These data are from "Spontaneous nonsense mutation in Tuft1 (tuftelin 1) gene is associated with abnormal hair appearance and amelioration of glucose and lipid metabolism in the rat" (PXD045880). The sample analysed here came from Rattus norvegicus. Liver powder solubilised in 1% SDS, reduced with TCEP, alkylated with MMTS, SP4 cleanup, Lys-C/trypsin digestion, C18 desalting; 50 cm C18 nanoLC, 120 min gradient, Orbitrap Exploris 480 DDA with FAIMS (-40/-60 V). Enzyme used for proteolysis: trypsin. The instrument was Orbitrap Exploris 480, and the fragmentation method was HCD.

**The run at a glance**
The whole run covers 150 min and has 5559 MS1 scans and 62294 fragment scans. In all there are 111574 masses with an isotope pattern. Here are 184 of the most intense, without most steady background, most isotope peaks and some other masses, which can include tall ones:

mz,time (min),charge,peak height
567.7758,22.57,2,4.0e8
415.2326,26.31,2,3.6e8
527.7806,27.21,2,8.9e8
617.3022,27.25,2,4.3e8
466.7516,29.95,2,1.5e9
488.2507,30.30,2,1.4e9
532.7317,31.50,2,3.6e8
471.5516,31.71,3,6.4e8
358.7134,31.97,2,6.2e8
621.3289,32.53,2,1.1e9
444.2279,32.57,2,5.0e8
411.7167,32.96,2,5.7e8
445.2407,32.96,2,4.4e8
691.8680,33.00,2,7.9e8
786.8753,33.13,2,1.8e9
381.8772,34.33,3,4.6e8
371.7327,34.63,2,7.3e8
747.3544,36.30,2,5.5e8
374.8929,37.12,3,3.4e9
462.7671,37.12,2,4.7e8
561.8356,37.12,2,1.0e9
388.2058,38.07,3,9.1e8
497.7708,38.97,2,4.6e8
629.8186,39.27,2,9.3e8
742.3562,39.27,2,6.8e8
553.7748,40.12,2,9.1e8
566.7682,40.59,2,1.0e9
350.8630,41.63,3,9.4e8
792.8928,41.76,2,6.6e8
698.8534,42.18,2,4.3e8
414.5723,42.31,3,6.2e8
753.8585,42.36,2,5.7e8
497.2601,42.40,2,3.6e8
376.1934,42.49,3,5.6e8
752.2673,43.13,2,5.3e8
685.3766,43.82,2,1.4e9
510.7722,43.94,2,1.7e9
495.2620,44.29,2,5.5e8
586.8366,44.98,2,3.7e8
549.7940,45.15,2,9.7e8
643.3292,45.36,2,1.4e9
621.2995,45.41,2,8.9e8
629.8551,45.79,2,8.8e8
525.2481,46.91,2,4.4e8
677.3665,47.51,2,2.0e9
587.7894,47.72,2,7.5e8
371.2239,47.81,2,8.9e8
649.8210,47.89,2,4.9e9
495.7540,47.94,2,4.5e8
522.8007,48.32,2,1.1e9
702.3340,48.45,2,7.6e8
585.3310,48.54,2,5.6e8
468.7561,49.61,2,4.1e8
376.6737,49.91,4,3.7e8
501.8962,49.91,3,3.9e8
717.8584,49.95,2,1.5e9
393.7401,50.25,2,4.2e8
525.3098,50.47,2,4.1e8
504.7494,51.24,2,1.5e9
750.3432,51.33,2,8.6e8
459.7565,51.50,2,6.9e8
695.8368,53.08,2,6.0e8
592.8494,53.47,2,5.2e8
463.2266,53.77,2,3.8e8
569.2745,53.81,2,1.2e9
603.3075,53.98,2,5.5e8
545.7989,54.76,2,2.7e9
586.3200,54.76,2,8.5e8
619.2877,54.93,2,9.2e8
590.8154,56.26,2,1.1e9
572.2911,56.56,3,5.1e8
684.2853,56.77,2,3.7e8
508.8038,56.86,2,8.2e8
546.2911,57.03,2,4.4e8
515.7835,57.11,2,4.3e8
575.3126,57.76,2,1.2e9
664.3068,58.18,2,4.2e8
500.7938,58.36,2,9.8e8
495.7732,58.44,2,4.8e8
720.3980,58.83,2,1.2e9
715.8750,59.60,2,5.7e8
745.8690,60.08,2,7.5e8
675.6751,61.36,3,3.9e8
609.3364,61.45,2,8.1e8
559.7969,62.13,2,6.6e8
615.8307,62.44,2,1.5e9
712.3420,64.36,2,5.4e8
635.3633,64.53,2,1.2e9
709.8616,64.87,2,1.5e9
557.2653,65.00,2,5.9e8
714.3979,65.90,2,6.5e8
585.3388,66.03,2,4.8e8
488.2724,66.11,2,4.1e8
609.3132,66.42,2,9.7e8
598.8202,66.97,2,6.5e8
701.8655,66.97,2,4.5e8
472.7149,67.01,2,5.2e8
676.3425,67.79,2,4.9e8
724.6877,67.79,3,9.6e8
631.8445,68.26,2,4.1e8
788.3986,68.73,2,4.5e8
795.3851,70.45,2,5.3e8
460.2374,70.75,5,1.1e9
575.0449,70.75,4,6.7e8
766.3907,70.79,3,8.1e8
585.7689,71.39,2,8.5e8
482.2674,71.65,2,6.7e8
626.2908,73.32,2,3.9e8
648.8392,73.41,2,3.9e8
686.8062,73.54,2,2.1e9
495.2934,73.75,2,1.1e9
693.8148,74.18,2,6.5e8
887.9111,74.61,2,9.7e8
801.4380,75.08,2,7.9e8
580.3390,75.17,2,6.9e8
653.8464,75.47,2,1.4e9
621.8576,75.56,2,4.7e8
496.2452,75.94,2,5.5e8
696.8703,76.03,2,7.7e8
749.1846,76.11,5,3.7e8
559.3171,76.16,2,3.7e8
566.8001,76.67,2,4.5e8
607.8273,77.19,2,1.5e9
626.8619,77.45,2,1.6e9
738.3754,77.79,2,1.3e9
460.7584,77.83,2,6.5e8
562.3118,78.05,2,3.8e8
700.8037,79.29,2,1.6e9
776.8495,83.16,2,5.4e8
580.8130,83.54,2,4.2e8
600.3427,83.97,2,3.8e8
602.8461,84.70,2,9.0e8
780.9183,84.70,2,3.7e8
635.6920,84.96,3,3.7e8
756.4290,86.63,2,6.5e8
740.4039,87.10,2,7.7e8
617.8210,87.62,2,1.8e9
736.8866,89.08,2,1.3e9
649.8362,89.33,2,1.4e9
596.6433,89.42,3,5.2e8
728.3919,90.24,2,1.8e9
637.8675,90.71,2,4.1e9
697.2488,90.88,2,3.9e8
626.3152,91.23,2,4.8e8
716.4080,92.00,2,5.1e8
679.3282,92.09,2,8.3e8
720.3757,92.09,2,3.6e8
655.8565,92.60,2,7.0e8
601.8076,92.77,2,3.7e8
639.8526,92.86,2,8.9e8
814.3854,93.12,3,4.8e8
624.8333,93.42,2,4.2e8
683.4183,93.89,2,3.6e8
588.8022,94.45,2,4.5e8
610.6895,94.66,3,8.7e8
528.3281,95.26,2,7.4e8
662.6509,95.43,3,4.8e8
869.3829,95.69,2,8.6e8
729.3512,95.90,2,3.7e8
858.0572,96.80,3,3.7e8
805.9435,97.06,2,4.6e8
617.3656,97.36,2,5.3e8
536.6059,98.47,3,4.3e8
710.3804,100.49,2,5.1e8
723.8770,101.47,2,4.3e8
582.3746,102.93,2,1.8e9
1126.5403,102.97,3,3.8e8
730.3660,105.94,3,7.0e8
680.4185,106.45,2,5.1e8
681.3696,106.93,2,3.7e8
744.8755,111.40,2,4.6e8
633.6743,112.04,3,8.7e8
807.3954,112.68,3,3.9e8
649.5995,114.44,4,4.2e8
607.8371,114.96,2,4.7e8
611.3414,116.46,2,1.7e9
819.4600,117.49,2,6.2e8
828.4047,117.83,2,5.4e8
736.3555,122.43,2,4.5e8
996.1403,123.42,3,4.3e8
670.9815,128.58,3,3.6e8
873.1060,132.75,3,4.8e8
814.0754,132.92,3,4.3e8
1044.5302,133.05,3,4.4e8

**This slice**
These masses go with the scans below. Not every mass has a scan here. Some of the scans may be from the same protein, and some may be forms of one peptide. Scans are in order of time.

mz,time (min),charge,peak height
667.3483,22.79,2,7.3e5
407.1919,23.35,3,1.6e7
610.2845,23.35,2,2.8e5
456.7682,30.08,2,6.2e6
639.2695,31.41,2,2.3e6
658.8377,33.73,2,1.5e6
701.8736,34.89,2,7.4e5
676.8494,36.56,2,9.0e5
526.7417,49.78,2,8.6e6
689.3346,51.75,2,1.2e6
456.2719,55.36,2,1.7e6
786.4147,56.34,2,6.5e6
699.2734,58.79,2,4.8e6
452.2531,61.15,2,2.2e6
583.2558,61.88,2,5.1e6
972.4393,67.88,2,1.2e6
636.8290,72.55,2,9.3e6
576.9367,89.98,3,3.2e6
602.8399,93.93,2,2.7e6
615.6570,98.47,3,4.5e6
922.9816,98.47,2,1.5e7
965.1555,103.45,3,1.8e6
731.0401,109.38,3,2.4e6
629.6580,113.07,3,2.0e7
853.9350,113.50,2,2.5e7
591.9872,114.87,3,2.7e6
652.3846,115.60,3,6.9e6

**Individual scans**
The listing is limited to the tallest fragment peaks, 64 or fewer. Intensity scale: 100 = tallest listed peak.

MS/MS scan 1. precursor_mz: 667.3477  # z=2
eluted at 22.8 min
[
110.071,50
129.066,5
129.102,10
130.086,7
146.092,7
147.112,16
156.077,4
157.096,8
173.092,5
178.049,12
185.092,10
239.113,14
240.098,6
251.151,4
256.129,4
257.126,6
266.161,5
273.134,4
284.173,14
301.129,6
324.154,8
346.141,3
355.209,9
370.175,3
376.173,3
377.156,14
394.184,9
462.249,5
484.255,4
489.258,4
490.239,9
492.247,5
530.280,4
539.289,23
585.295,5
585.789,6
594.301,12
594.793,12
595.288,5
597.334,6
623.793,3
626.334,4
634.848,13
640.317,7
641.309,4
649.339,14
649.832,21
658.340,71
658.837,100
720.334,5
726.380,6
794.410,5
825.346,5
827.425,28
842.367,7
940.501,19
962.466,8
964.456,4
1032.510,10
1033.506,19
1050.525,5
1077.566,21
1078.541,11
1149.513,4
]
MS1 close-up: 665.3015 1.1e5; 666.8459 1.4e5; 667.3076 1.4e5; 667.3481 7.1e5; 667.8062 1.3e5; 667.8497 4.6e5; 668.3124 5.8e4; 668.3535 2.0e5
Proposed peptides:
1) QQHLTELEAHK, confident
Source protein: Coronin-7 (Coro7, O35828)
Annotation:
  110.071 H immonium
  129.102 y(1)-H2O
  130.086 y(1)-NH3
  147.112 y(1)
  239.113 b(2)-H2O
  240.098 b(2)-NH3
  251.151 int(HL)
  257.126 b(2)
  266.161 y(2)-H2O
  284.173 y(2)
  355.209 y(3)
  376.173 b(3)-H2O
  377.156 b(3)-NH3
  394.184 b(3)
  462.249 y(8)-NH3++
  484.255 y(4)
  489.258 b(4)-H2O
  490.239 b(8)++
  530.280 y(9)-H2O++
  539.289 y(9)++
  585.295 b(10)-H2O++
  585.789 b(10)-NH3++
  594.301 b(10)++
  594.793 y(10)-NH3++
  597.334 y(5)
  658.340 precursor-H2O++
  658.837 precursor-NH3++
  720.334 b(6)-NH3
  726.380 y(6)
  827.425 y(7)
  940.501 y(8)
  962.466 b(8)-NH3
  1032.510 b(9)-H2O
  1033.506 b(9)-NH3
  1050.525 b(9)
  1077.566 y(9)

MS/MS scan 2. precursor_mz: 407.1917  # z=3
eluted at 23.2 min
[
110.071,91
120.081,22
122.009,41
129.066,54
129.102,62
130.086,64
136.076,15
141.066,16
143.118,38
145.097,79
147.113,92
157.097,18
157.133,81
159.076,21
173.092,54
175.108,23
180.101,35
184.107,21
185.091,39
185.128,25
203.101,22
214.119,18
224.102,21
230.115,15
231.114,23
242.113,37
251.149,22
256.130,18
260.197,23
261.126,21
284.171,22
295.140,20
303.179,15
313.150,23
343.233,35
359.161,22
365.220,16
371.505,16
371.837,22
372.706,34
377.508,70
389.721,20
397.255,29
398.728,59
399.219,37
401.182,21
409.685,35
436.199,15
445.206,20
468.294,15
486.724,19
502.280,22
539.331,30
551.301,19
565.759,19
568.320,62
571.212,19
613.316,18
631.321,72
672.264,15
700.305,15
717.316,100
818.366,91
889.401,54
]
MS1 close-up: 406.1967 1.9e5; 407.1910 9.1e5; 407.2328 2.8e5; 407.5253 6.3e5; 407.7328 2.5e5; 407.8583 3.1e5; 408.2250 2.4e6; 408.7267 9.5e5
Proposed peptides:
1) AGTTATC[+45.9877]GNHIK, confident
Source protein: Coronin-7 (Coro7, O35828)
Annotation:
  110.071 H immonium
  129.066 b(2)
  129.102 y(1)-H2O
  130.086 y(1)-NH3
  147.113 y(1)
  230.115 b(3)
  260.197 y(2)
  313.150 b(4)-H2O
  359.161 y(6)++
  397.255 y(3)
  401.182 precursor-H2O+++
  409.685 y(7)++
  436.199 y(8)-H2O++
  445.206 y(8)++
  486.724 y(9)-H2O++
  565.759 y(11)-H2O++
  568.320 y(5)
  717.316 y(6)
  818.366 y(7)
  889.401 y(8)

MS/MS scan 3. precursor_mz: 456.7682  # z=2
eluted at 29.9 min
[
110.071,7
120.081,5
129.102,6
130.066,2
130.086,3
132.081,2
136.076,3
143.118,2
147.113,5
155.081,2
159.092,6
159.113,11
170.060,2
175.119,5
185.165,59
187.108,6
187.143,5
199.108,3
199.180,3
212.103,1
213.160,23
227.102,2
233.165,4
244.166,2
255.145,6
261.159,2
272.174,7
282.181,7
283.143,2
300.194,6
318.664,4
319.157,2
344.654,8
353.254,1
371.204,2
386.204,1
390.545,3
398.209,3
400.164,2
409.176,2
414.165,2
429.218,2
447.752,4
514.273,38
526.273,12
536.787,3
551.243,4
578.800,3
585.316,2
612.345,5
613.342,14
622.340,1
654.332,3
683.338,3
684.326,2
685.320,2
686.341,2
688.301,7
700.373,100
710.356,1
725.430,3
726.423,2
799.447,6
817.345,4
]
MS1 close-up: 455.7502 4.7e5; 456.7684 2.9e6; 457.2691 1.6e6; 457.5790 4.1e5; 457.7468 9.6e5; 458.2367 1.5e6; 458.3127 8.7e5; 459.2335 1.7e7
Proposed peptides:
1) LVSVGGQPR, confident
Source protein: Nicotinate phosphoribosyltransferase (Naprt, Q6XQN1)
Annotation:
  159.113 int(VS-CO)
  175.119 y(1)
  185.165 a(2)
  187.108 int(VS)
  213.160 b(2)
  255.145 y(2)-NH3
  272.174 y(2)
  282.181 b(3)-H2O
  300.194 b(3)
  514.273 y(5)
  613.342 y(6)
  700.373 y(7)
  799.447 y(8)

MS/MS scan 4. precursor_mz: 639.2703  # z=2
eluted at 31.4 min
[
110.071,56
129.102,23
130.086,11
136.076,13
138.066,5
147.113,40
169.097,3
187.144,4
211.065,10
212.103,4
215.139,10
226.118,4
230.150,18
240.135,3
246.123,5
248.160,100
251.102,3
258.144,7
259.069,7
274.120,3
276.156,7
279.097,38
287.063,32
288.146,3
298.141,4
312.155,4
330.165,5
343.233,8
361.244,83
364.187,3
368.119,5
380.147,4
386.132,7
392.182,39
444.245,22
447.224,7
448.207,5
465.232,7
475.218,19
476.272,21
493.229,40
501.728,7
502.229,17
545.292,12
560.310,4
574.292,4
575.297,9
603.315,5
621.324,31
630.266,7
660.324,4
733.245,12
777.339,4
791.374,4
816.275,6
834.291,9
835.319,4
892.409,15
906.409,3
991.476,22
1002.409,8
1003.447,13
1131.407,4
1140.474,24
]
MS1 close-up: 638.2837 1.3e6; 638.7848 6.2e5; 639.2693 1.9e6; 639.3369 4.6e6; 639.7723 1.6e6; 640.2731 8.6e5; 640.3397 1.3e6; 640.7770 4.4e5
Proposed peptides:
1) HC[+45.9877]VTMDTPAEK, confident
Source protein: Leucine-rich PPR motif-containing protein, mitochondrial (Lrpprc, Q5SGE0)
Annotation:
  110.071 H immonium
  129.102 y(1)-H2O
  130.086 y(1)-NH3
  147.113 y(1)
  258.144 y(2)-H2O
  259.069 a(2)
  276.156 y(2)
  287.063 b(2)
  298.141 int(PAE)
  330.165 y(3)-NH3
  368.119 b(3)-H2O
  386.132 b(3)
  444.245 y(4)
  545.292 y(5)
  630.266 precursor-H2O++
  660.324 y(6)
  733.245 b(6)
  834.291 b(7)
  892.409 y(8)
  991.476 y(9)
  1140.474 y(10)

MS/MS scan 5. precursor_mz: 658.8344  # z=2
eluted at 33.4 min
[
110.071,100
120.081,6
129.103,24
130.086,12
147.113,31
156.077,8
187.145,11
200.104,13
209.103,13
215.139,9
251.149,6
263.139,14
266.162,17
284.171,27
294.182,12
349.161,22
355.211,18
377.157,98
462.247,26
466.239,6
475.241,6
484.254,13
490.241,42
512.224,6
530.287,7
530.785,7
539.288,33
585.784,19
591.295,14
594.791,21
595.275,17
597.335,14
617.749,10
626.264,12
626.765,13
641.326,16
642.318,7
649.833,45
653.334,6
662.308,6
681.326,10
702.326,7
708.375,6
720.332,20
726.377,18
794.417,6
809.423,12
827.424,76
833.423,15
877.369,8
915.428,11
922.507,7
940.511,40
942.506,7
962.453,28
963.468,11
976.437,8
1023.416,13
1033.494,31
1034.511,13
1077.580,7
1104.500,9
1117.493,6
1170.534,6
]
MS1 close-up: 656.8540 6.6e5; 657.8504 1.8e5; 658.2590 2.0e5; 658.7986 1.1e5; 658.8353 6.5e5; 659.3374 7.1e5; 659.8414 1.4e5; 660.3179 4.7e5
Relative to scan 1, this peptide measures about 17.03 Da lighter. Shared peaks include scan 1's y(3), y(4), y(5), y(6), y(7), y(8), y(9) and y(9)++. Shifted by that mass, divided by the ion's charge: scan 1's b(3) to 377.157, b(9) to 1033.494, b(10)++ to 585.784.
Proposed peptides:
1) [-17.0265]-QQHLTELEAHK, confident
Source protein: Coronin-7 (Coro7, O35828)
Annotation:
  110.071 H immonium
  129.103 y(1)-H2O
  130.086 y(1)-NH3
  147.113 y(1)
  187.145 int(LT-CO)
  209.103 int(AH)
  215.139 int(LT)
  251.149 int(HL)
  266.162 y(2)-H2O
  284.171 y(2)
  349.161 a(3)
  355.211 y(3)
  377.157 b(3)
  462.247 y(8)-NH3++
  466.239 y(4)-H2O
  484.254 y(4)
  490.241 b(4)
  530.287 y(9)-H2O++
  530.785 y(9)-NH3++
  539.288 y(9)++
  585.784 b(10)++
  591.295 b(5)
  597.335 y(5)
  649.833 precursor-H2O++
  702.326 b(6)-H2O
  708.375 y(6)-H2O
  720.332 b(6)
  726.377 y(6)
  809.423 y(7)-H2O
  827.424 y(7)
  833.423 b(7)
  922.507 y(8)-H2O
  940.511 y(8)
  962.453 b(8)
  1033.494 b(9)
  1077.580 y(9)
  1170.534 b(10)

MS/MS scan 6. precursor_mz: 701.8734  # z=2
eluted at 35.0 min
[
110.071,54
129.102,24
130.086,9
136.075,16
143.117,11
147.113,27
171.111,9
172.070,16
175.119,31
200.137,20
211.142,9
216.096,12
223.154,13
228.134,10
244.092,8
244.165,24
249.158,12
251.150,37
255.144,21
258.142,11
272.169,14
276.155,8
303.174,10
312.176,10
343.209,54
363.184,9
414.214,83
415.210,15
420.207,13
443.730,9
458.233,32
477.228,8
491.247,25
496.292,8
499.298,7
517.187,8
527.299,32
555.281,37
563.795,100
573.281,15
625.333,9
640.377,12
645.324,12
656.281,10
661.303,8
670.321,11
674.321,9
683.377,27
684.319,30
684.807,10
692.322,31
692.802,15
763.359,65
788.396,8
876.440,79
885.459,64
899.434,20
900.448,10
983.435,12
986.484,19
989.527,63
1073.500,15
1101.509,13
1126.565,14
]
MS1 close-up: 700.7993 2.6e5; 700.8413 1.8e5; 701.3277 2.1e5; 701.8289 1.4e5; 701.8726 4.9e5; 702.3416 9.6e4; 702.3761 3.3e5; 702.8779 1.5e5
Proposed peptides:
1) LYHLIASQNSEK, confident
Source protein: Serpin family A member 4 (Serpina4, A0ABK0LIE8)
Annotation:
  110.071 H immonium
  129.102 y(1)-H2O
  130.086 y(1)-NH3
  136.075 Y immonium
  147.113 y(1)
  216.096 int(SQ)
  223.154 int(HL-CO)
  249.158 a(2)
  251.150 int(HL)
  258.142 y(2)-H2O
  276.155 y(2)
  363.184 y(3)
  414.214 b(3)
  477.228 y(4)
  499.298 a(4)
  527.299 b(4)
  555.281 b(10)-H2O++
  563.795 y(10)++
  640.377 b(5)
  645.324 y(11)++
  674.321 y(6)-H2O
  692.322 y(6)
  763.359 y(7)
  876.440 y(8)
  989.527 y(9)
  1126.565 y(10)

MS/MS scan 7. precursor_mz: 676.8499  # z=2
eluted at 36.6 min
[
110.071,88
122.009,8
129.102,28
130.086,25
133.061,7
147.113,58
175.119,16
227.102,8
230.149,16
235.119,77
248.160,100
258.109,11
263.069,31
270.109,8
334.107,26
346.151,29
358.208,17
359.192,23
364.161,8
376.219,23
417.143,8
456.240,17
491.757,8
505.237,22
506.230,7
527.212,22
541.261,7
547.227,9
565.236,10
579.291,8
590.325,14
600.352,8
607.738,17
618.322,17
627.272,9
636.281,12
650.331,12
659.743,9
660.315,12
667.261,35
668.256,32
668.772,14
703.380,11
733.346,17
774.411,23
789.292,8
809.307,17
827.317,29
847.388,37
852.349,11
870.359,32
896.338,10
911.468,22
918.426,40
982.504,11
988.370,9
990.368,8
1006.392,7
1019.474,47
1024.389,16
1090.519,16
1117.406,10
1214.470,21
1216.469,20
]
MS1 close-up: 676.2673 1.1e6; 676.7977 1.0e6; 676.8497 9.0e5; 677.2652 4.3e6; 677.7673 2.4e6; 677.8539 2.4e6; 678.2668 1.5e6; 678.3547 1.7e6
Proposed peptides:
1) AGELAHAQEALSR, confident
Source protein: RCG21182, isoform CRA_a (rCG_21182, A6J123)
Annotation:
  110.071 H immonium
  175.119 y(1)
  258.109 b(3)
  358.208 y(3)-NH3
  456.240 y(8)++
  491.757 y(9)++
  579.291 b(6)
  650.331 b(7)
  703.380 y(6)
  774.411 y(7)
  911.468 y(8)
  982.504 y(9)

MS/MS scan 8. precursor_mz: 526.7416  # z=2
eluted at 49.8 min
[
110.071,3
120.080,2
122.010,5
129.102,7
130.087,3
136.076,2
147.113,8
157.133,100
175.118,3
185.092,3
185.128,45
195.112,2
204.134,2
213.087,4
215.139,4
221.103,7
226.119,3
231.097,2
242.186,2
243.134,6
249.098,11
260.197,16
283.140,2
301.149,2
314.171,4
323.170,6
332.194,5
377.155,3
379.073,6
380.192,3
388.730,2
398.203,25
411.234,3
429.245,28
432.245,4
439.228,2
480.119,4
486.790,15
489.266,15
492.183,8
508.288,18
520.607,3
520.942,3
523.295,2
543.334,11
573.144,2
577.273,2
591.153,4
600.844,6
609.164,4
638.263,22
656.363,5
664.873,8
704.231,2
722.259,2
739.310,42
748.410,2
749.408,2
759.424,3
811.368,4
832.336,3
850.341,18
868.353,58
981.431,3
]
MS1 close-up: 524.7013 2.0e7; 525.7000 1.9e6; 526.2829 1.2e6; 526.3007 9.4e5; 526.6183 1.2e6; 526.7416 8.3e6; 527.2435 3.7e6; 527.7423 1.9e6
Proposed peptides:
1) ALETC[+45.9877]GGDLK, confident
Source protein: Elongation factor Ts, mitochondrial (Tsfm, Q9QYU2)
Annotation:
  129.102 y(1)-H2O
  130.087 y(1)-NH3
  147.113 y(1)
  157.133 a(2)
  185.128 b(2)
  213.087 int(ET-H2O)
  215.139 int(LE-CO)
  231.097 int(ET)
  242.186 y(2)-H2O
  243.134 int(LE)
  260.197 y(2)
  314.171 b(3)
  379.073 int(C[+45.9877]GGD)
  432.245 y(4)
  489.266 y(5)
  638.263 y(6)
  739.310 y(7)
  850.341 y(8)-H2O
  868.353 y(8)
  981.431 y(9)

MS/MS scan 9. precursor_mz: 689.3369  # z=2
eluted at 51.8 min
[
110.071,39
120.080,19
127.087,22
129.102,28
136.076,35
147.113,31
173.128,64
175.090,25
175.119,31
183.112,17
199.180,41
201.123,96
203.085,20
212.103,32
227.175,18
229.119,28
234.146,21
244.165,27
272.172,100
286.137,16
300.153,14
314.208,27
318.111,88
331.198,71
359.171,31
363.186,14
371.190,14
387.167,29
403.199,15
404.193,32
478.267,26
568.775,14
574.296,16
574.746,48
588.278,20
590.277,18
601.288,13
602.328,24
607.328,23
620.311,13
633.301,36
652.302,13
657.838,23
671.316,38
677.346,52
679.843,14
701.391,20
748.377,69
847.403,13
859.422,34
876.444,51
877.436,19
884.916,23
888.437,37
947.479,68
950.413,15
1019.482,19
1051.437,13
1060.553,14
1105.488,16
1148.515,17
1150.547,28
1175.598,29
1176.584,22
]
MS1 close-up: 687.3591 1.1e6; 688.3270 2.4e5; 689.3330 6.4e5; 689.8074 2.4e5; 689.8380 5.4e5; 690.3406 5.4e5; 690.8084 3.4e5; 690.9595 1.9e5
Proposed peptides:
1) AMDLAQAGSAVESK, confident
Source protein: Ribosomal RNA processing 12 (Rrp12, M0R3M8)
Annotation:
  129.102 y(1)-H2O
  147.113 y(1)
  175.090 a(2)
  203.085 b(2)
  234.146 y(2)
  300.153 int(DLA)
  318.111 b(3)
  363.186 y(3)
  677.346 y(7)
  748.377 y(8)
  859.422 y(9)-NH3
  876.444 y(9)
  947.479 y(10)
  1060.553 y(11)
  1175.598 y(12)

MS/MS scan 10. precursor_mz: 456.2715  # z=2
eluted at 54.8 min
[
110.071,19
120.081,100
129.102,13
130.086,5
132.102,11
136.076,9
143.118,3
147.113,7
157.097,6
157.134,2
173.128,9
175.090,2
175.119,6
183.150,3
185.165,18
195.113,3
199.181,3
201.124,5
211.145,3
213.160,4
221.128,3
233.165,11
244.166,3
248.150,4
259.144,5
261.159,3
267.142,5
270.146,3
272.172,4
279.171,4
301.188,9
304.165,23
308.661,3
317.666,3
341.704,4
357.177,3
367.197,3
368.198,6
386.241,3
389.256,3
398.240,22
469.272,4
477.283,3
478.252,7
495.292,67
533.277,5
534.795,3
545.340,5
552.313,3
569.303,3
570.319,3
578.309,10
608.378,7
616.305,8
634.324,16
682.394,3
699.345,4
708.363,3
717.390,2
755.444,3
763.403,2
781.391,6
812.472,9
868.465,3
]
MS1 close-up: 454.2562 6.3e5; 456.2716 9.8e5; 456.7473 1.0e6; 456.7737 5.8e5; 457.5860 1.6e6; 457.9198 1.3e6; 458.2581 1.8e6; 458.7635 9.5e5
Proposed peptides:
1) VGFLPPPGK, confident
Source protein: Acylamino-acid-releasing enzyme (Apeh, P13676)
Annotation:
  120.081 F immonium
  129.102 a(2)
  130.086 y(1)-NH3
  147.113 y(1)
  157.097 b(2)
  183.150 int(LP-CO)
  195.113 int(PP)
  211.145 int(LP)
  233.165 int(FL-CO)
  248.150 y(5)++
  261.159 int(FL)
  301.188 y(3)
  304.165 b(3)
  398.240 y(4)
  495.292 y(5)
  608.378 y(6)
  755.444 y(7)
  812.472 y(8)

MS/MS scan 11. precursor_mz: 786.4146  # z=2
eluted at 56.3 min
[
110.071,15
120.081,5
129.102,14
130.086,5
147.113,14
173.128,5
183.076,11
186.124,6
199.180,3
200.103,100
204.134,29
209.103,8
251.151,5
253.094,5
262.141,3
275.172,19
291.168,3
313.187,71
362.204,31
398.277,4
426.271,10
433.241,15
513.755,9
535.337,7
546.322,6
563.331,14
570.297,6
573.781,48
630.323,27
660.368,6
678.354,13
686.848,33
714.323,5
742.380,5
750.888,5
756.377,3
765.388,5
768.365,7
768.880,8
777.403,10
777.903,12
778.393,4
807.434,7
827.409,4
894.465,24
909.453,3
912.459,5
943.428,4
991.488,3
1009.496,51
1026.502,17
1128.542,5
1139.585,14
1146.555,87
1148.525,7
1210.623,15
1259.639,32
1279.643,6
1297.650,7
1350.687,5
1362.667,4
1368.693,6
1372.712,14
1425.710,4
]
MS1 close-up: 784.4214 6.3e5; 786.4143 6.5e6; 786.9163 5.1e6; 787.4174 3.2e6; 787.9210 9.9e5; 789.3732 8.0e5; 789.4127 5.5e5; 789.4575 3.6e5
Proposed peptides:
1) AQIIHDSFNLASAGK, confident
Source protein: Aminopeptidase N (Anpep, P15684)
Annotation:
  110.071 H immonium
  120.081 F immonium
  129.102 y(1)-H2O
  130.086 y(1)-NH3
  147.113 y(1)
  183.076 b(2)-NH3
  186.124 y(2)-H2O
  200.103 b(2)
  204.134 y(2)
  251.151 int(IH)
  253.094 int(HD)
  275.172 y(3)
  313.187 b(3)
  362.204 y(4)
  398.277 a(4)
  426.271 b(4)
  433.241 y(5)
  513.755 b(9)++
  535.337 a(5)
  546.322 y(6)
  563.331 b(5)
  570.297 b(10)++
  573.781 y(11)++
  630.323 y(12)++
  660.368 y(7)
  678.354 b(6)
  742.380 y(14)-NH3++
  750.888 y(14)++
  765.388 b(7)
  777.403 precursor-H2O++
  777.903 precursor-NH3++
  807.434 y(8)
  894.465 y(9)
  912.459 b(8)
  991.488 y(10)-H2O
  1009.496 y(10)
  1026.502 b(9)
  1128.542 y(11)-H2O
  1139.585 b(10)
  1146.555 y(11)
  1210.623 b(11)
  1259.639 y(12)
  1279.643 b(12)-H2O
  1297.650 b(12)
  1350.687 b(13)-H2O
  1368.693 b(13)
  1372.712 y(13)
  1425.710 b(14)

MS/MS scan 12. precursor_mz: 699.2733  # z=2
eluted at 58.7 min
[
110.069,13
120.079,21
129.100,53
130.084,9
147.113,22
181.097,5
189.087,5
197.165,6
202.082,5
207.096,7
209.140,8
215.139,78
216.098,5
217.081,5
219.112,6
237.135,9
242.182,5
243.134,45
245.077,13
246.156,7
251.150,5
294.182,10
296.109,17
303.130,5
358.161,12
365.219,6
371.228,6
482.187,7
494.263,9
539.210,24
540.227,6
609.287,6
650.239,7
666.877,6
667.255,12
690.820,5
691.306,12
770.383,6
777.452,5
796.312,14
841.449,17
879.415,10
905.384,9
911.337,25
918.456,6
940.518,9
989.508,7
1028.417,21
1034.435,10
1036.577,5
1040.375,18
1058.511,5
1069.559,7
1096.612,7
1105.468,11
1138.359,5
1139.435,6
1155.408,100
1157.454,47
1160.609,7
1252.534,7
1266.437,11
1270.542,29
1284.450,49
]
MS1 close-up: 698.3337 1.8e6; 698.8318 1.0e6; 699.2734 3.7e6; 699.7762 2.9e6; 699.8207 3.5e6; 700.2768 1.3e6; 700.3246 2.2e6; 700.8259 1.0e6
Proposed peptides:
1) IEDEDEQGWC[+45.9877]K, confident
Source protein: Protein kinase C and casein kinase substrate in neurons 2 protein (Pacsin2, Q9QY17)
Annotation:
  130.084 y(1)-NH3
  147.113 y(1)
  215.139 a(2)
  217.081 int(ED-CO)
  243.134 b(2)
  245.077 int(ED)
  296.109 y(2)
  358.161 b(3)
  482.187 y(3)
  539.210 y(4)
  650.239 y(5)-NH3
  796.312 y(6)
  911.337 y(7)
  1040.375 y(8)
  1155.408 y(9)
  1266.437 y(10)-H2O
  1284.450 y(10)

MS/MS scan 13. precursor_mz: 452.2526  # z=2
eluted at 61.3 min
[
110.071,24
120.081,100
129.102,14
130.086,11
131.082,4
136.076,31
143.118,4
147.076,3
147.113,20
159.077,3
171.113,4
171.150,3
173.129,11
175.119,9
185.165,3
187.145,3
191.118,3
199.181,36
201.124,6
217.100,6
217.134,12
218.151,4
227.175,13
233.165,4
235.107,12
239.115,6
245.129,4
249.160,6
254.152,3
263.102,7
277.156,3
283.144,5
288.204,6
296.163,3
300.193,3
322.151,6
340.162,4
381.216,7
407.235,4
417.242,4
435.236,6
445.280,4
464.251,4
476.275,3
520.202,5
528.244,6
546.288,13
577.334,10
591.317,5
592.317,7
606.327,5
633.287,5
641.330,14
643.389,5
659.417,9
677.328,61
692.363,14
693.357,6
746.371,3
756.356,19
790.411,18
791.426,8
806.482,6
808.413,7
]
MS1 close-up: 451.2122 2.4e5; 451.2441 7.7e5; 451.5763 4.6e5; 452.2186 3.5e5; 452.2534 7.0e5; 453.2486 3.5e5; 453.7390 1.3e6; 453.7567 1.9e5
Proposed peptides:
1) LLMEELR, possible
2) ILMEEIR, possible
These differ only by I and L, which have the same mass.
Source protein: N-acetyl-D-glucosamine kinase (Nagk, P81799) (or a close relative)
Annotation (first sequence):
  175.119 y(1)
  199.181 a(2)
  227.175 b(2)
  288.204 y(2)
  417.242 y(3)
  546.288 y(4)
  677.328 y(5)
  790.411 y(6)

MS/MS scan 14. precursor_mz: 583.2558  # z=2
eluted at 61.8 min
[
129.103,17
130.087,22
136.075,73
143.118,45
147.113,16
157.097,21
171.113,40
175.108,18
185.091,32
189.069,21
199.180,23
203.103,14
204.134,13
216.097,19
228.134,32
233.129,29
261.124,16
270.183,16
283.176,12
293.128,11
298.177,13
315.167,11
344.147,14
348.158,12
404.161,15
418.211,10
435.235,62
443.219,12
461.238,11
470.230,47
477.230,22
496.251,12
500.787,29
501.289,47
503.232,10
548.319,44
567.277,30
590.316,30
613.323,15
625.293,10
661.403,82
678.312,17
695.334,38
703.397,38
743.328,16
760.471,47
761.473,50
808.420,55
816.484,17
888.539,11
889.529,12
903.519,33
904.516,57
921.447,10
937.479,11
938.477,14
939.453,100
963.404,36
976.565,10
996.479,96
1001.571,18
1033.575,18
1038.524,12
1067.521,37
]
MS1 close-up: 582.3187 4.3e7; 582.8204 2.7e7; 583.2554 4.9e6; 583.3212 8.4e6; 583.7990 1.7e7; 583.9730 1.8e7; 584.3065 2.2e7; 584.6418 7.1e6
Proposed peptides:
1) TTGYSFVNC[+45.9877]K, probable
Source protein: Elongation factor Ts, mitochondrial (Tsfm, Q9QYU2)
Annotation:
  129.103 y(1)-H2O
  130.087 y(1)-NH3
  136.075 Y immonium
  147.113 y(1)
  175.108 a(2)
  185.091 b(2)-H2O
  203.103 b(2)
  743.328 y(6)
  963.404 y(8)
Another precursor seems to contribute: VAGMLQSFEGK (2+), giving b(2) 171.113, y(2) 204.134, b(3) 228.134, y(5) 567.277, y(6) 695.334, y(7) 808.420, y(9) 996.479, y(10) 1067.521

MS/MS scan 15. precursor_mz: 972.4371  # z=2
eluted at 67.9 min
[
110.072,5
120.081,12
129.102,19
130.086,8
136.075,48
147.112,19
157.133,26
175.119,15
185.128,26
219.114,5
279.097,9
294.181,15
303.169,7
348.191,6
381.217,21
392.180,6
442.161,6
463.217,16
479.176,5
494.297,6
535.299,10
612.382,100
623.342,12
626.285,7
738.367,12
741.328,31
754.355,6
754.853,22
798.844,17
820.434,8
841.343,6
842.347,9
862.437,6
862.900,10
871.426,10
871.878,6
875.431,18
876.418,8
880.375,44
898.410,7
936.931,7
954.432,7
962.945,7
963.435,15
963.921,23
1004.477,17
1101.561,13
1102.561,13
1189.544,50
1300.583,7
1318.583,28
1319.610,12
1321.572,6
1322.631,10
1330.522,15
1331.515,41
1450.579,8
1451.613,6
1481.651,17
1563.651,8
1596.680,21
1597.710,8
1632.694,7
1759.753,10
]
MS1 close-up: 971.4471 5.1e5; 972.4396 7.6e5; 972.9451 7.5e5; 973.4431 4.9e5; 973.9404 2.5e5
Proposed peptides:
1) ALYDYEGQEHDELSFK, confident
Source protein: Protein kinase C and casein kinase substrate in neurons 2 protein (Pacsin2, Q9QY17)
Annotation:
  110.072 H immonium
  120.081 F immonium
  129.102 y(1)-H2O
  130.086 y(1)-NH3
  136.075 Y immonium
  147.112 y(1)
  157.133 a(2)
  185.128 b(2)
  279.097 int(YD)
  294.181 y(2)
  348.191 b(3)
  381.217 y(3)
  392.180 int(LYD)
  442.161 int(YDY)
  463.217 b(4)
  494.297 y(4)
  623.342 y(5)
  626.285 b(5)
  738.367 y(6)
  741.328 y(12)++
  798.844 y(13)++
  871.878 y(14)-NH3++
  875.431 y(7)
  880.375 y(14)++
  936.931 y(15)++
  963.435 precursor-H2O++
  963.921 precursor-NH3++
  1004.477 y(8)
  1189.544 y(10)
  1300.583 y(11)-H2O
  1318.583 y(11)
  1450.579 b(12)
  1481.651 y(12)
  1563.651 b(13)
  1596.680 y(13)
  1632.694 b(14)-H2O
  1759.753 y(14)

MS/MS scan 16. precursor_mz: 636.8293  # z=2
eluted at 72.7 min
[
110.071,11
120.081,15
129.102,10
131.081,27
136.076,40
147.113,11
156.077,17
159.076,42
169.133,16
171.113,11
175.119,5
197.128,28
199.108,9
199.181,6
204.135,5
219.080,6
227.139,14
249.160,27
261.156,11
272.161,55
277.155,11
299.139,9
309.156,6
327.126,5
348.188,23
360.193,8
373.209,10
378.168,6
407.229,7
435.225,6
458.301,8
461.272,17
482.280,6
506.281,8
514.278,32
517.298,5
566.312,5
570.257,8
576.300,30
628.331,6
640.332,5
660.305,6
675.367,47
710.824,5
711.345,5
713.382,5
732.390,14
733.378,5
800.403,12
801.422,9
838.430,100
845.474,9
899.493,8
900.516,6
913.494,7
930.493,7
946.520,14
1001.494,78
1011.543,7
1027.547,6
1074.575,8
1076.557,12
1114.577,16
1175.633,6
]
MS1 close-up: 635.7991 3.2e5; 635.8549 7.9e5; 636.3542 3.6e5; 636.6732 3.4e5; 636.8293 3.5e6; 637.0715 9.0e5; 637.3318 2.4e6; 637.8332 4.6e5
Proposed peptides:
1) SALYYVDLSGGK, confident
Source protein: Acylamino-acid-releasing enzyme (Apeh, P13676)
Annotation:
  129.102 y(1)-H2O
  131.081 a(2)
  136.076 Y immonium
  147.113 y(1)
  159.076 b(2)
  204.135 y(2)
  249.160 int(LY-CO)
  261.156 y(3)
  272.161 b(3)
  277.155 int(LY)
  348.188 y(4)
  378.168 int(YVD)
  407.229 a(4)
  435.225 b(4)
  461.272 y(5)
  576.300 y(6)
  675.367 y(7)
  838.430 y(8)
  1001.494 y(9)
  1114.577 y(10)

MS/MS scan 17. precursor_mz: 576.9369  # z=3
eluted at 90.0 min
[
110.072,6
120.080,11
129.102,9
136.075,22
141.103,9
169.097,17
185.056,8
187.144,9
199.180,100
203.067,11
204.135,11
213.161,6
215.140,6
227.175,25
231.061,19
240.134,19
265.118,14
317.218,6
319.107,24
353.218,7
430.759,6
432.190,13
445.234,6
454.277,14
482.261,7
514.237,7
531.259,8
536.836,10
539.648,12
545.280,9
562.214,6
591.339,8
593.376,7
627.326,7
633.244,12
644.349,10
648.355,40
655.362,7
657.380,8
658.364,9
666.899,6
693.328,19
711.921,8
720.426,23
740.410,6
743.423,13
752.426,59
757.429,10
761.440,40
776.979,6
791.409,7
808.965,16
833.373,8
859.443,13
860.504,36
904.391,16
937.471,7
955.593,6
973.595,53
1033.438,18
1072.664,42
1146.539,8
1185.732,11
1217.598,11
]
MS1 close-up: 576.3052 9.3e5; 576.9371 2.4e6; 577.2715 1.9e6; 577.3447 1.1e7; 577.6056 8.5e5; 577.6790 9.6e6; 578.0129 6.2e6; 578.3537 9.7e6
Proposed peptides:
1) DDLPAALEASIAC[+45.9877]HEK, probable
Source protein: Leucine-rich PPR motif-containing protein, mitochondrial (Lrpprc, Q5SGE0)
Annotation:
  110.072 H immonium
  129.102 y(1)-H2O
  203.067 a(2)
  231.061 b(2)
  562.214 y(4)
  633.244 y(5)
  693.328 y(13)++
  833.373 y(7)
  904.391 y(8)
  1033.438 y(9)
  1146.539 y(10)

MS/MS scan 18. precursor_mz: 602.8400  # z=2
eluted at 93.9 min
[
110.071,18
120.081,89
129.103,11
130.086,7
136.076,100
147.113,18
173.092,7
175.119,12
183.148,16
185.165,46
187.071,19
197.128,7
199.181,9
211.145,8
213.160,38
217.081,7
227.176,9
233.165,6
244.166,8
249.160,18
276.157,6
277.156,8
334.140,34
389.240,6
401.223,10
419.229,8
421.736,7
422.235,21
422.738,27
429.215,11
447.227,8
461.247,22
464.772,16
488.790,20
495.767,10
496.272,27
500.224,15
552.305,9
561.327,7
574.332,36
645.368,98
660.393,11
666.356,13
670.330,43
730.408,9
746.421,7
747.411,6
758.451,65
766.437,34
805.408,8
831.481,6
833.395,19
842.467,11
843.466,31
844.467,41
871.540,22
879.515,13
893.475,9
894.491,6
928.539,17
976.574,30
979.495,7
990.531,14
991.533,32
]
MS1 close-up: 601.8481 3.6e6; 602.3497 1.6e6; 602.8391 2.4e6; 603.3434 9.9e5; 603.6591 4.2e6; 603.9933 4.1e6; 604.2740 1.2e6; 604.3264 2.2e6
Proposed peptides:
1) EGFLLALTQGR, confident
Source protein: N-acetyl-D-glucosamine kinase (Nagk, P81799)
Annotation:
  120.081 F immonium
  175.119 y(1)
  187.071 b(2)
  334.140 b(3)
  419.229 a(4)
  429.215 b(4)-H2O
  447.227 b(4)
  461.247 y(4)
  574.332 y(5)
  645.368 y(6)
  758.451 y(7)
  871.540 y(8)

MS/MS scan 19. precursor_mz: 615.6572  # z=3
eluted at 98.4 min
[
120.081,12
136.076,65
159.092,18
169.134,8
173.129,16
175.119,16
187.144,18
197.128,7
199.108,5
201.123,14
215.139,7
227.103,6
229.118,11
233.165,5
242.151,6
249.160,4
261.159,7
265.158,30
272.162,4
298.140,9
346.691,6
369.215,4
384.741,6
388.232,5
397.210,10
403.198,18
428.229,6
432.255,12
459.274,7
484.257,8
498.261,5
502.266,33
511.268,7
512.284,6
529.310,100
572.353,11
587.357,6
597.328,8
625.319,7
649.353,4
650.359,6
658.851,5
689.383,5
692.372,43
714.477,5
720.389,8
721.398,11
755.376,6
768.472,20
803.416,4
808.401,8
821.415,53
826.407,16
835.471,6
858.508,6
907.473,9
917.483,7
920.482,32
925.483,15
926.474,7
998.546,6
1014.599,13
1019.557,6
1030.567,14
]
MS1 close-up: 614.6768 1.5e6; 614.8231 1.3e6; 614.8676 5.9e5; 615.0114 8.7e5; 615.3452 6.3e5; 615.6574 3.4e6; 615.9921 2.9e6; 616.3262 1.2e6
Proposed peptides:
1) AGLWTPEAVVEYPSAVR, confident
Source protein: S-methylmethionine--homocysteine S-methyltransferase BHMT2 (Bhmt2, Q68FT5)
Annotation:
  136.076 Y immonium
  159.092 W immonium
  175.119 y(1)
  199.108 int(TP)
  201.123 int(VE-CO)
  227.103 int(PE)
  229.118 int(VE)
  242.151 b(3)
  265.158 y(5)++
  298.140 int(PEA)
  346.691 y(6)++
  397.210 int(PEAV)
  428.229 b(4)
  432.255 y(4)
  511.268 b(5)-H2O
  512.284 y(5)-NH3
  529.310 y(5)
  625.319 int(PEAVVE)
  658.851 y(12)++
  692.372 y(6)
  755.376 b(7)
  803.416 y(7)-H2O
  808.401 b(8)-H2O
  821.415 y(7)
  826.407 b(8)
  907.473 b(9)-H2O
  920.482 y(8)
  925.483 b(9)
  1019.557 y(9)

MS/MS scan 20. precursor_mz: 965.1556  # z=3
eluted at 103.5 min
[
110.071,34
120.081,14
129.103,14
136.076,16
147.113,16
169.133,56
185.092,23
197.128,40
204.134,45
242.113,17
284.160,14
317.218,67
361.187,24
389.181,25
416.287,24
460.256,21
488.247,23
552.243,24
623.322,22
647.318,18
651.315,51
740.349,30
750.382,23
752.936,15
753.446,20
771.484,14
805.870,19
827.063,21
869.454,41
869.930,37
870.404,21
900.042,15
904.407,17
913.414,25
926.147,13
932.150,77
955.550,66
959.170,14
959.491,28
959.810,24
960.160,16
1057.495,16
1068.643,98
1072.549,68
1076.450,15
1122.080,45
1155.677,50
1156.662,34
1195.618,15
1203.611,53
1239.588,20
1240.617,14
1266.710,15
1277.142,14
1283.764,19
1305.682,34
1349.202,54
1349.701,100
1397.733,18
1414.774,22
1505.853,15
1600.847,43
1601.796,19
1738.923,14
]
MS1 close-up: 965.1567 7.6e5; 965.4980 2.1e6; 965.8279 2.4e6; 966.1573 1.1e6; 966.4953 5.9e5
Proposed peptides:
1) VPSGFYVGSYVHGEMQSPSLQNLVLGK, confident
Source protein: Elongation factor Ts, mitochondrial (Tsfm, Q9QYU2)
Annotation:
  110.071 H immonium
  120.081 F immonium
  129.103 y(1)-H2O
  136.076 Y immonium
  147.113 y(1)
  169.133 a(2)
  185.092 int(PS)
  197.128 b(2)
  204.134 y(2)
  242.113 int(PSG)
  284.160 b(3)
  317.218 y(3)
  389.181 int(PSGF)
  416.287 y(4)
  460.256 a(5)
  488.247 b(5)
  552.243 int(PSGFY)
  623.322 a(6)
  647.318 b(12)++
  651.315 b(6)
  740.349 b(14)++
  750.382 b(7)
  805.870 b(15)++
  869.454 y(16)++
  904.407 b(17)-H2O++
  913.414 b(17)++
  959.491 precursor-NH3+++
  1057.495 b(10)
  1068.643 y(10)
  1072.549 y(20)++
  1122.080 y(21)++
  1155.677 y(11)
  1203.611 y(22)++
  1239.588 b(23)++
  1266.710 y(12)-NH3
  1277.142 y(23)++
  1414.774 y(13)
  1600.847 y(15)

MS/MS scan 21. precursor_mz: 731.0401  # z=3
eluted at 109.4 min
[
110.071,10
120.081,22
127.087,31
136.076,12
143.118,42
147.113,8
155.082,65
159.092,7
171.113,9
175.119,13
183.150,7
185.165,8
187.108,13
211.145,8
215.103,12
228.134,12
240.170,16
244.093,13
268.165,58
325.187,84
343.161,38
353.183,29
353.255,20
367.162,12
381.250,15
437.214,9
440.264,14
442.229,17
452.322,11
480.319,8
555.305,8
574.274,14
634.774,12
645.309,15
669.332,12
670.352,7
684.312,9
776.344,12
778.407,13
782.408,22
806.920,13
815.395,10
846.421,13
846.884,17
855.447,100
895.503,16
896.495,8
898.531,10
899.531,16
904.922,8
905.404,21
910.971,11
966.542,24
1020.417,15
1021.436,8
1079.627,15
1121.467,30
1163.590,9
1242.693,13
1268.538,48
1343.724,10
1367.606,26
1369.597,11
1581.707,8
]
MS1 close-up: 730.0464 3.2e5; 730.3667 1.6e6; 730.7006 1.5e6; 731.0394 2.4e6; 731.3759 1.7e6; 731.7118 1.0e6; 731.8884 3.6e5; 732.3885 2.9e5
Proposed peptides:
1) [-17.0265]-QAGIEPGPDTYLALLNAHAEK, confident
Source protein: Leucine-rich PPR motif-containing protein, mitochondrial (Lrpprc, Q5SGE0)
Annotation:
  110.071 H immonium
  136.076 Y immonium
  147.113 y(1)
  155.082 a(2)
  325.187 a(4)
  353.183 b(4)
  367.162 int(PGPD)
  669.332 y(6)
  670.352 y(19)+++
  778.407 y(14)++
  782.408 y(7)
  806.920 y(15)++
  855.447 y(16)++
  895.503 y(8)
  910.971 y(17)-H2O++
  966.542 y(9)
  1079.627 y(10)
  1242.693 y(11)
  1343.724 y(12)
Another precursor seems to contribute: GPLLVQDVVFTDEMAHFDR (3+), giving y(1) 175.119, b(3) 268.165, b(4) 381.250, y(3) 437.214, b(5) 480.319, y(4) 574.274, y(5) 645.309, y(8) 1020.417, y(9) 1121.467, y(10) 1268.538, y(11) 1367.606, y(13) 1581.707

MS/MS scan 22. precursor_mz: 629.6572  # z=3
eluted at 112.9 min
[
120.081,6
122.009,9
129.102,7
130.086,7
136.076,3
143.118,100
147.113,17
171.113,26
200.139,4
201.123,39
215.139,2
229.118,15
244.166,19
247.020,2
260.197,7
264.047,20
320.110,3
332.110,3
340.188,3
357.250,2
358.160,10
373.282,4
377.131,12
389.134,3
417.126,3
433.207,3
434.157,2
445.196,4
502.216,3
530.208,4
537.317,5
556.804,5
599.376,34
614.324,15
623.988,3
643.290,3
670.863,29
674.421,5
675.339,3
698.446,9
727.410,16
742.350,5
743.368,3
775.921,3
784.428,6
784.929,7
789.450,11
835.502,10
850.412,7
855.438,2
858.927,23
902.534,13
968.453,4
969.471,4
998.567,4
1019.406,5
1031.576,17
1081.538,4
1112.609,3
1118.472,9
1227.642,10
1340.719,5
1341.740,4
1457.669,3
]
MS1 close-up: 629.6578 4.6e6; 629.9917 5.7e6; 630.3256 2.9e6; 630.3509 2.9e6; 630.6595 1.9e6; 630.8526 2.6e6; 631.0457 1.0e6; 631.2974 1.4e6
Proposed peptides:
1) GIC[+45.9877]NLLDNYHVPELIK, confident
Source protein: Leucine-rich PPR motif-containing protein, mitochondrial (Lrpprc, Q5SGE0)
Annotation:
  129.102 y(1)-H2O
  130.086 y(1)-NH3
  136.076 Y immonium
  143.118 a(2)
  147.113 y(1)
  171.113 b(2)
  260.197 y(2)
  264.047 int(C[+45.9877]N)
  320.110 b(3)
  340.188 int(PEL)
  373.282 y(3)
  377.131 int(IC[+45.9877]N)
  417.126 b(4)-NH3
  434.157 b(4)
  530.208 b(5)-NH3
  556.804 y(9)++
  599.376 y(5)
  614.324 y(10)++
  643.290 b(6)-NH3
  670.863 y(11)++
  698.446 y(6)
  727.410 y(12)++
  775.921 y(13)-NH3++
  784.428 y(13)++
  784.929 y(13)++ isotope
  835.502 y(7)
  850.412 y(14)-NH3++
  858.927 y(14)++
  998.567 y(8)
  1112.609 y(9)
  1227.642 y(10)
  1340.719 y(11)
Another precursor seems to contribute: DIELDGLFIPK (2+), giving b(2) 229.118, y(2) 244.166, y(3) 357.250, b(3) 358.160, y(6) 674.421, y(7) 789.450, y(8) 902.534, y(9) 1031.576

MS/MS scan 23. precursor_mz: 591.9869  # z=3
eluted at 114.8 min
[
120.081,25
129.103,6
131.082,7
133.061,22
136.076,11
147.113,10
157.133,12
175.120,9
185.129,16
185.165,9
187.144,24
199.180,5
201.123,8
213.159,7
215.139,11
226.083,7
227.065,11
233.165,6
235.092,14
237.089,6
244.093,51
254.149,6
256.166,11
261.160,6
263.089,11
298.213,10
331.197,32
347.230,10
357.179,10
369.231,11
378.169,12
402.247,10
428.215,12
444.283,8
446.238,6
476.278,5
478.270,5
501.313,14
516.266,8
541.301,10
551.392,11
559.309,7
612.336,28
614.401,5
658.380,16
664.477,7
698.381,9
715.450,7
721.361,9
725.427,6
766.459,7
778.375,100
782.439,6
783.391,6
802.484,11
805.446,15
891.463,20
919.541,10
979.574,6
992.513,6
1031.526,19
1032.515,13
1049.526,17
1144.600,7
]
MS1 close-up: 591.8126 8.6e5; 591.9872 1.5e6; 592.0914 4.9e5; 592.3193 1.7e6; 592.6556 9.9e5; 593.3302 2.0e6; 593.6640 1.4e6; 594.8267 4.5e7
Proposed peptides:
1) DQLALAIGTLGENMSLK, confident
Source protein: Elongation factor Ts, mitochondrial (Tsfm, Q9QYU2)
Annotation:
  129.103 y(1)-H2O
  147.113 y(1)
  157.133 int(LA-CO)
  185.129 int(LA)
  187.144 int(TL-CO)
  201.123 int(SL)
  215.139 int(TL)
  226.083 b(2)-H2O
  227.065 b(2)-NH3
  244.093 b(2)
  256.166 int(ALA)
  298.213 int(LAL)
  347.230 y(3)
  357.179 b(3)
  428.215 b(4)
  446.238 y(8)++
  478.270 y(4)
  516.266 y(10)-H2O++
  541.301 b(5)
  612.336 b(6)
  721.361 y(6)
  725.427 b(7)
  778.375 y(7)
  782.439 b(8)
  891.463 y(8)
  992.513 y(9)
  1031.526 y(10)-H2O
  1032.515 y(10)-NH3
  1049.526 y(10)
  1144.600 y(11)-H2O
Another precursor seems to contribute: C[+45.9877]LLFVDIPSK (2+), giving b(2) 263.089, y(3) 331.197, y(4) 444.283, y(5) 559.309, y(6) 658.380, y(7) 805.446

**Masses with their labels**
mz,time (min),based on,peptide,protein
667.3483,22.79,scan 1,QQHLTELEAHK,Coro7
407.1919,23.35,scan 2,AGTTATC[+45.9877]GNHIK,Coro7
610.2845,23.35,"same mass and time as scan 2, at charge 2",AGTTATC[+45.9877]GNHIK,Coro7
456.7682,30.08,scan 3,LVSVGGQPR,Naprt
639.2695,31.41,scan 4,HC[+45.9877]VTMDTPAEK,Lrpprc
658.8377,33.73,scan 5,[-17.0265]-QQHLTELEAHK,Coro7
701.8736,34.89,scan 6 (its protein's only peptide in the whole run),LYHLIASQNSEK,Serpina4 (rests on one peptide)
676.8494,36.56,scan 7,AGELAHAQEALSR,"RCG21182, isoform CRA_a (A6J123)"
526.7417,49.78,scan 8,ALETC[+45.9877]GGDLK,Tsfm
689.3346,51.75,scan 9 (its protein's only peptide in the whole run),AMDLAQAGSAVESK,Rrp12 (rests on one peptide)
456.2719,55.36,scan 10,VGFLPPPGK,Apeh
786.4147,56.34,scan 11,AQIIHDSFNLASAGK,Anpep
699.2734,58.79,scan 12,IEDEDEQGWC[+45.9877]K,Pacsin2
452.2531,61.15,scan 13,LLMEELR (I or L uncertain),Nagk (or a close relative)
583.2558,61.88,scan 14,TTGYSFVNC[+45.9877]K,Tsfm
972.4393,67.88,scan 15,ALYDYEGQEHDELSFK,Pacsin2
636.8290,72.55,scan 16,SALYYVDLSGGK,Apeh
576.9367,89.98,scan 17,DDLPAALEASIAC[+45.9877]HEK,Lrpprc
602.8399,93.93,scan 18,EGFLLALTQGR,Nagk
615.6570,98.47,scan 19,AGLWTPEAVVEYPSAVR,Bhmt2
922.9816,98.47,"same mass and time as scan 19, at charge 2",AGLWTPEAVVEYPSAVR,Bhmt2
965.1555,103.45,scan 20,VPSGFYVGSYVHGEMQSPSLQNLVLGK,Tsfm
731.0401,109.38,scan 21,[-17.0265]-QAGIEPGPDTYLALLNAHAEK,Lrpprc
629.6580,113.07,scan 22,GIC[+45.9877]NLLDNYHVPELIK,Lrpprc
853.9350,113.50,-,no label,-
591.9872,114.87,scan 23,DQLALAIGTLGENMSLK,Tsfm
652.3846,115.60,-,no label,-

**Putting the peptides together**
- Scans 1, 2 and 5: 2 peptides of Coronin-7 (Coro7, O35828). These scans cover residues 28-39 and 158-168 of its 922 residues.
- Scans 4, 17, 21 and 22: 4 peptides of Leucine-rich PPR motif-containing protein, mitochondrial (Lrpprc, Q5SGE0). These scans cover residues 259-279, 378-388, 624-639 and 835-850 of its 1392 residues.
- Scans 8, 14, 20 and 23: 4 peptides of Elongation factor Ts, mitochondrial (Tsfm, Q9QYU2). These scans cover residues 55-64, 66-75, 183-199 and 206-232 of its 324 residues.
- Scans 10 and 16: 2 peptides of Acylamino-acid-releasing enzyme (Apeh, P13676). These scans cover residues 280-291 and 435-443 of its 732 residues.
- Scans 12 and 15: 2 peptides of Protein kinase C and casein kinase substrate in neurons 2 protein (Pacsin2, Q9QY17). These scans cover residues 435-450 and 458-468 of its 488 residues.
- Scans 13 and 18: 2 peptides of N-acetyl-D-glucosamine kinase (Nagk, P81799). These scans cover residues 86-92 and 281-291 of its 343 residues. 1 of the peptides could also come from a close relative.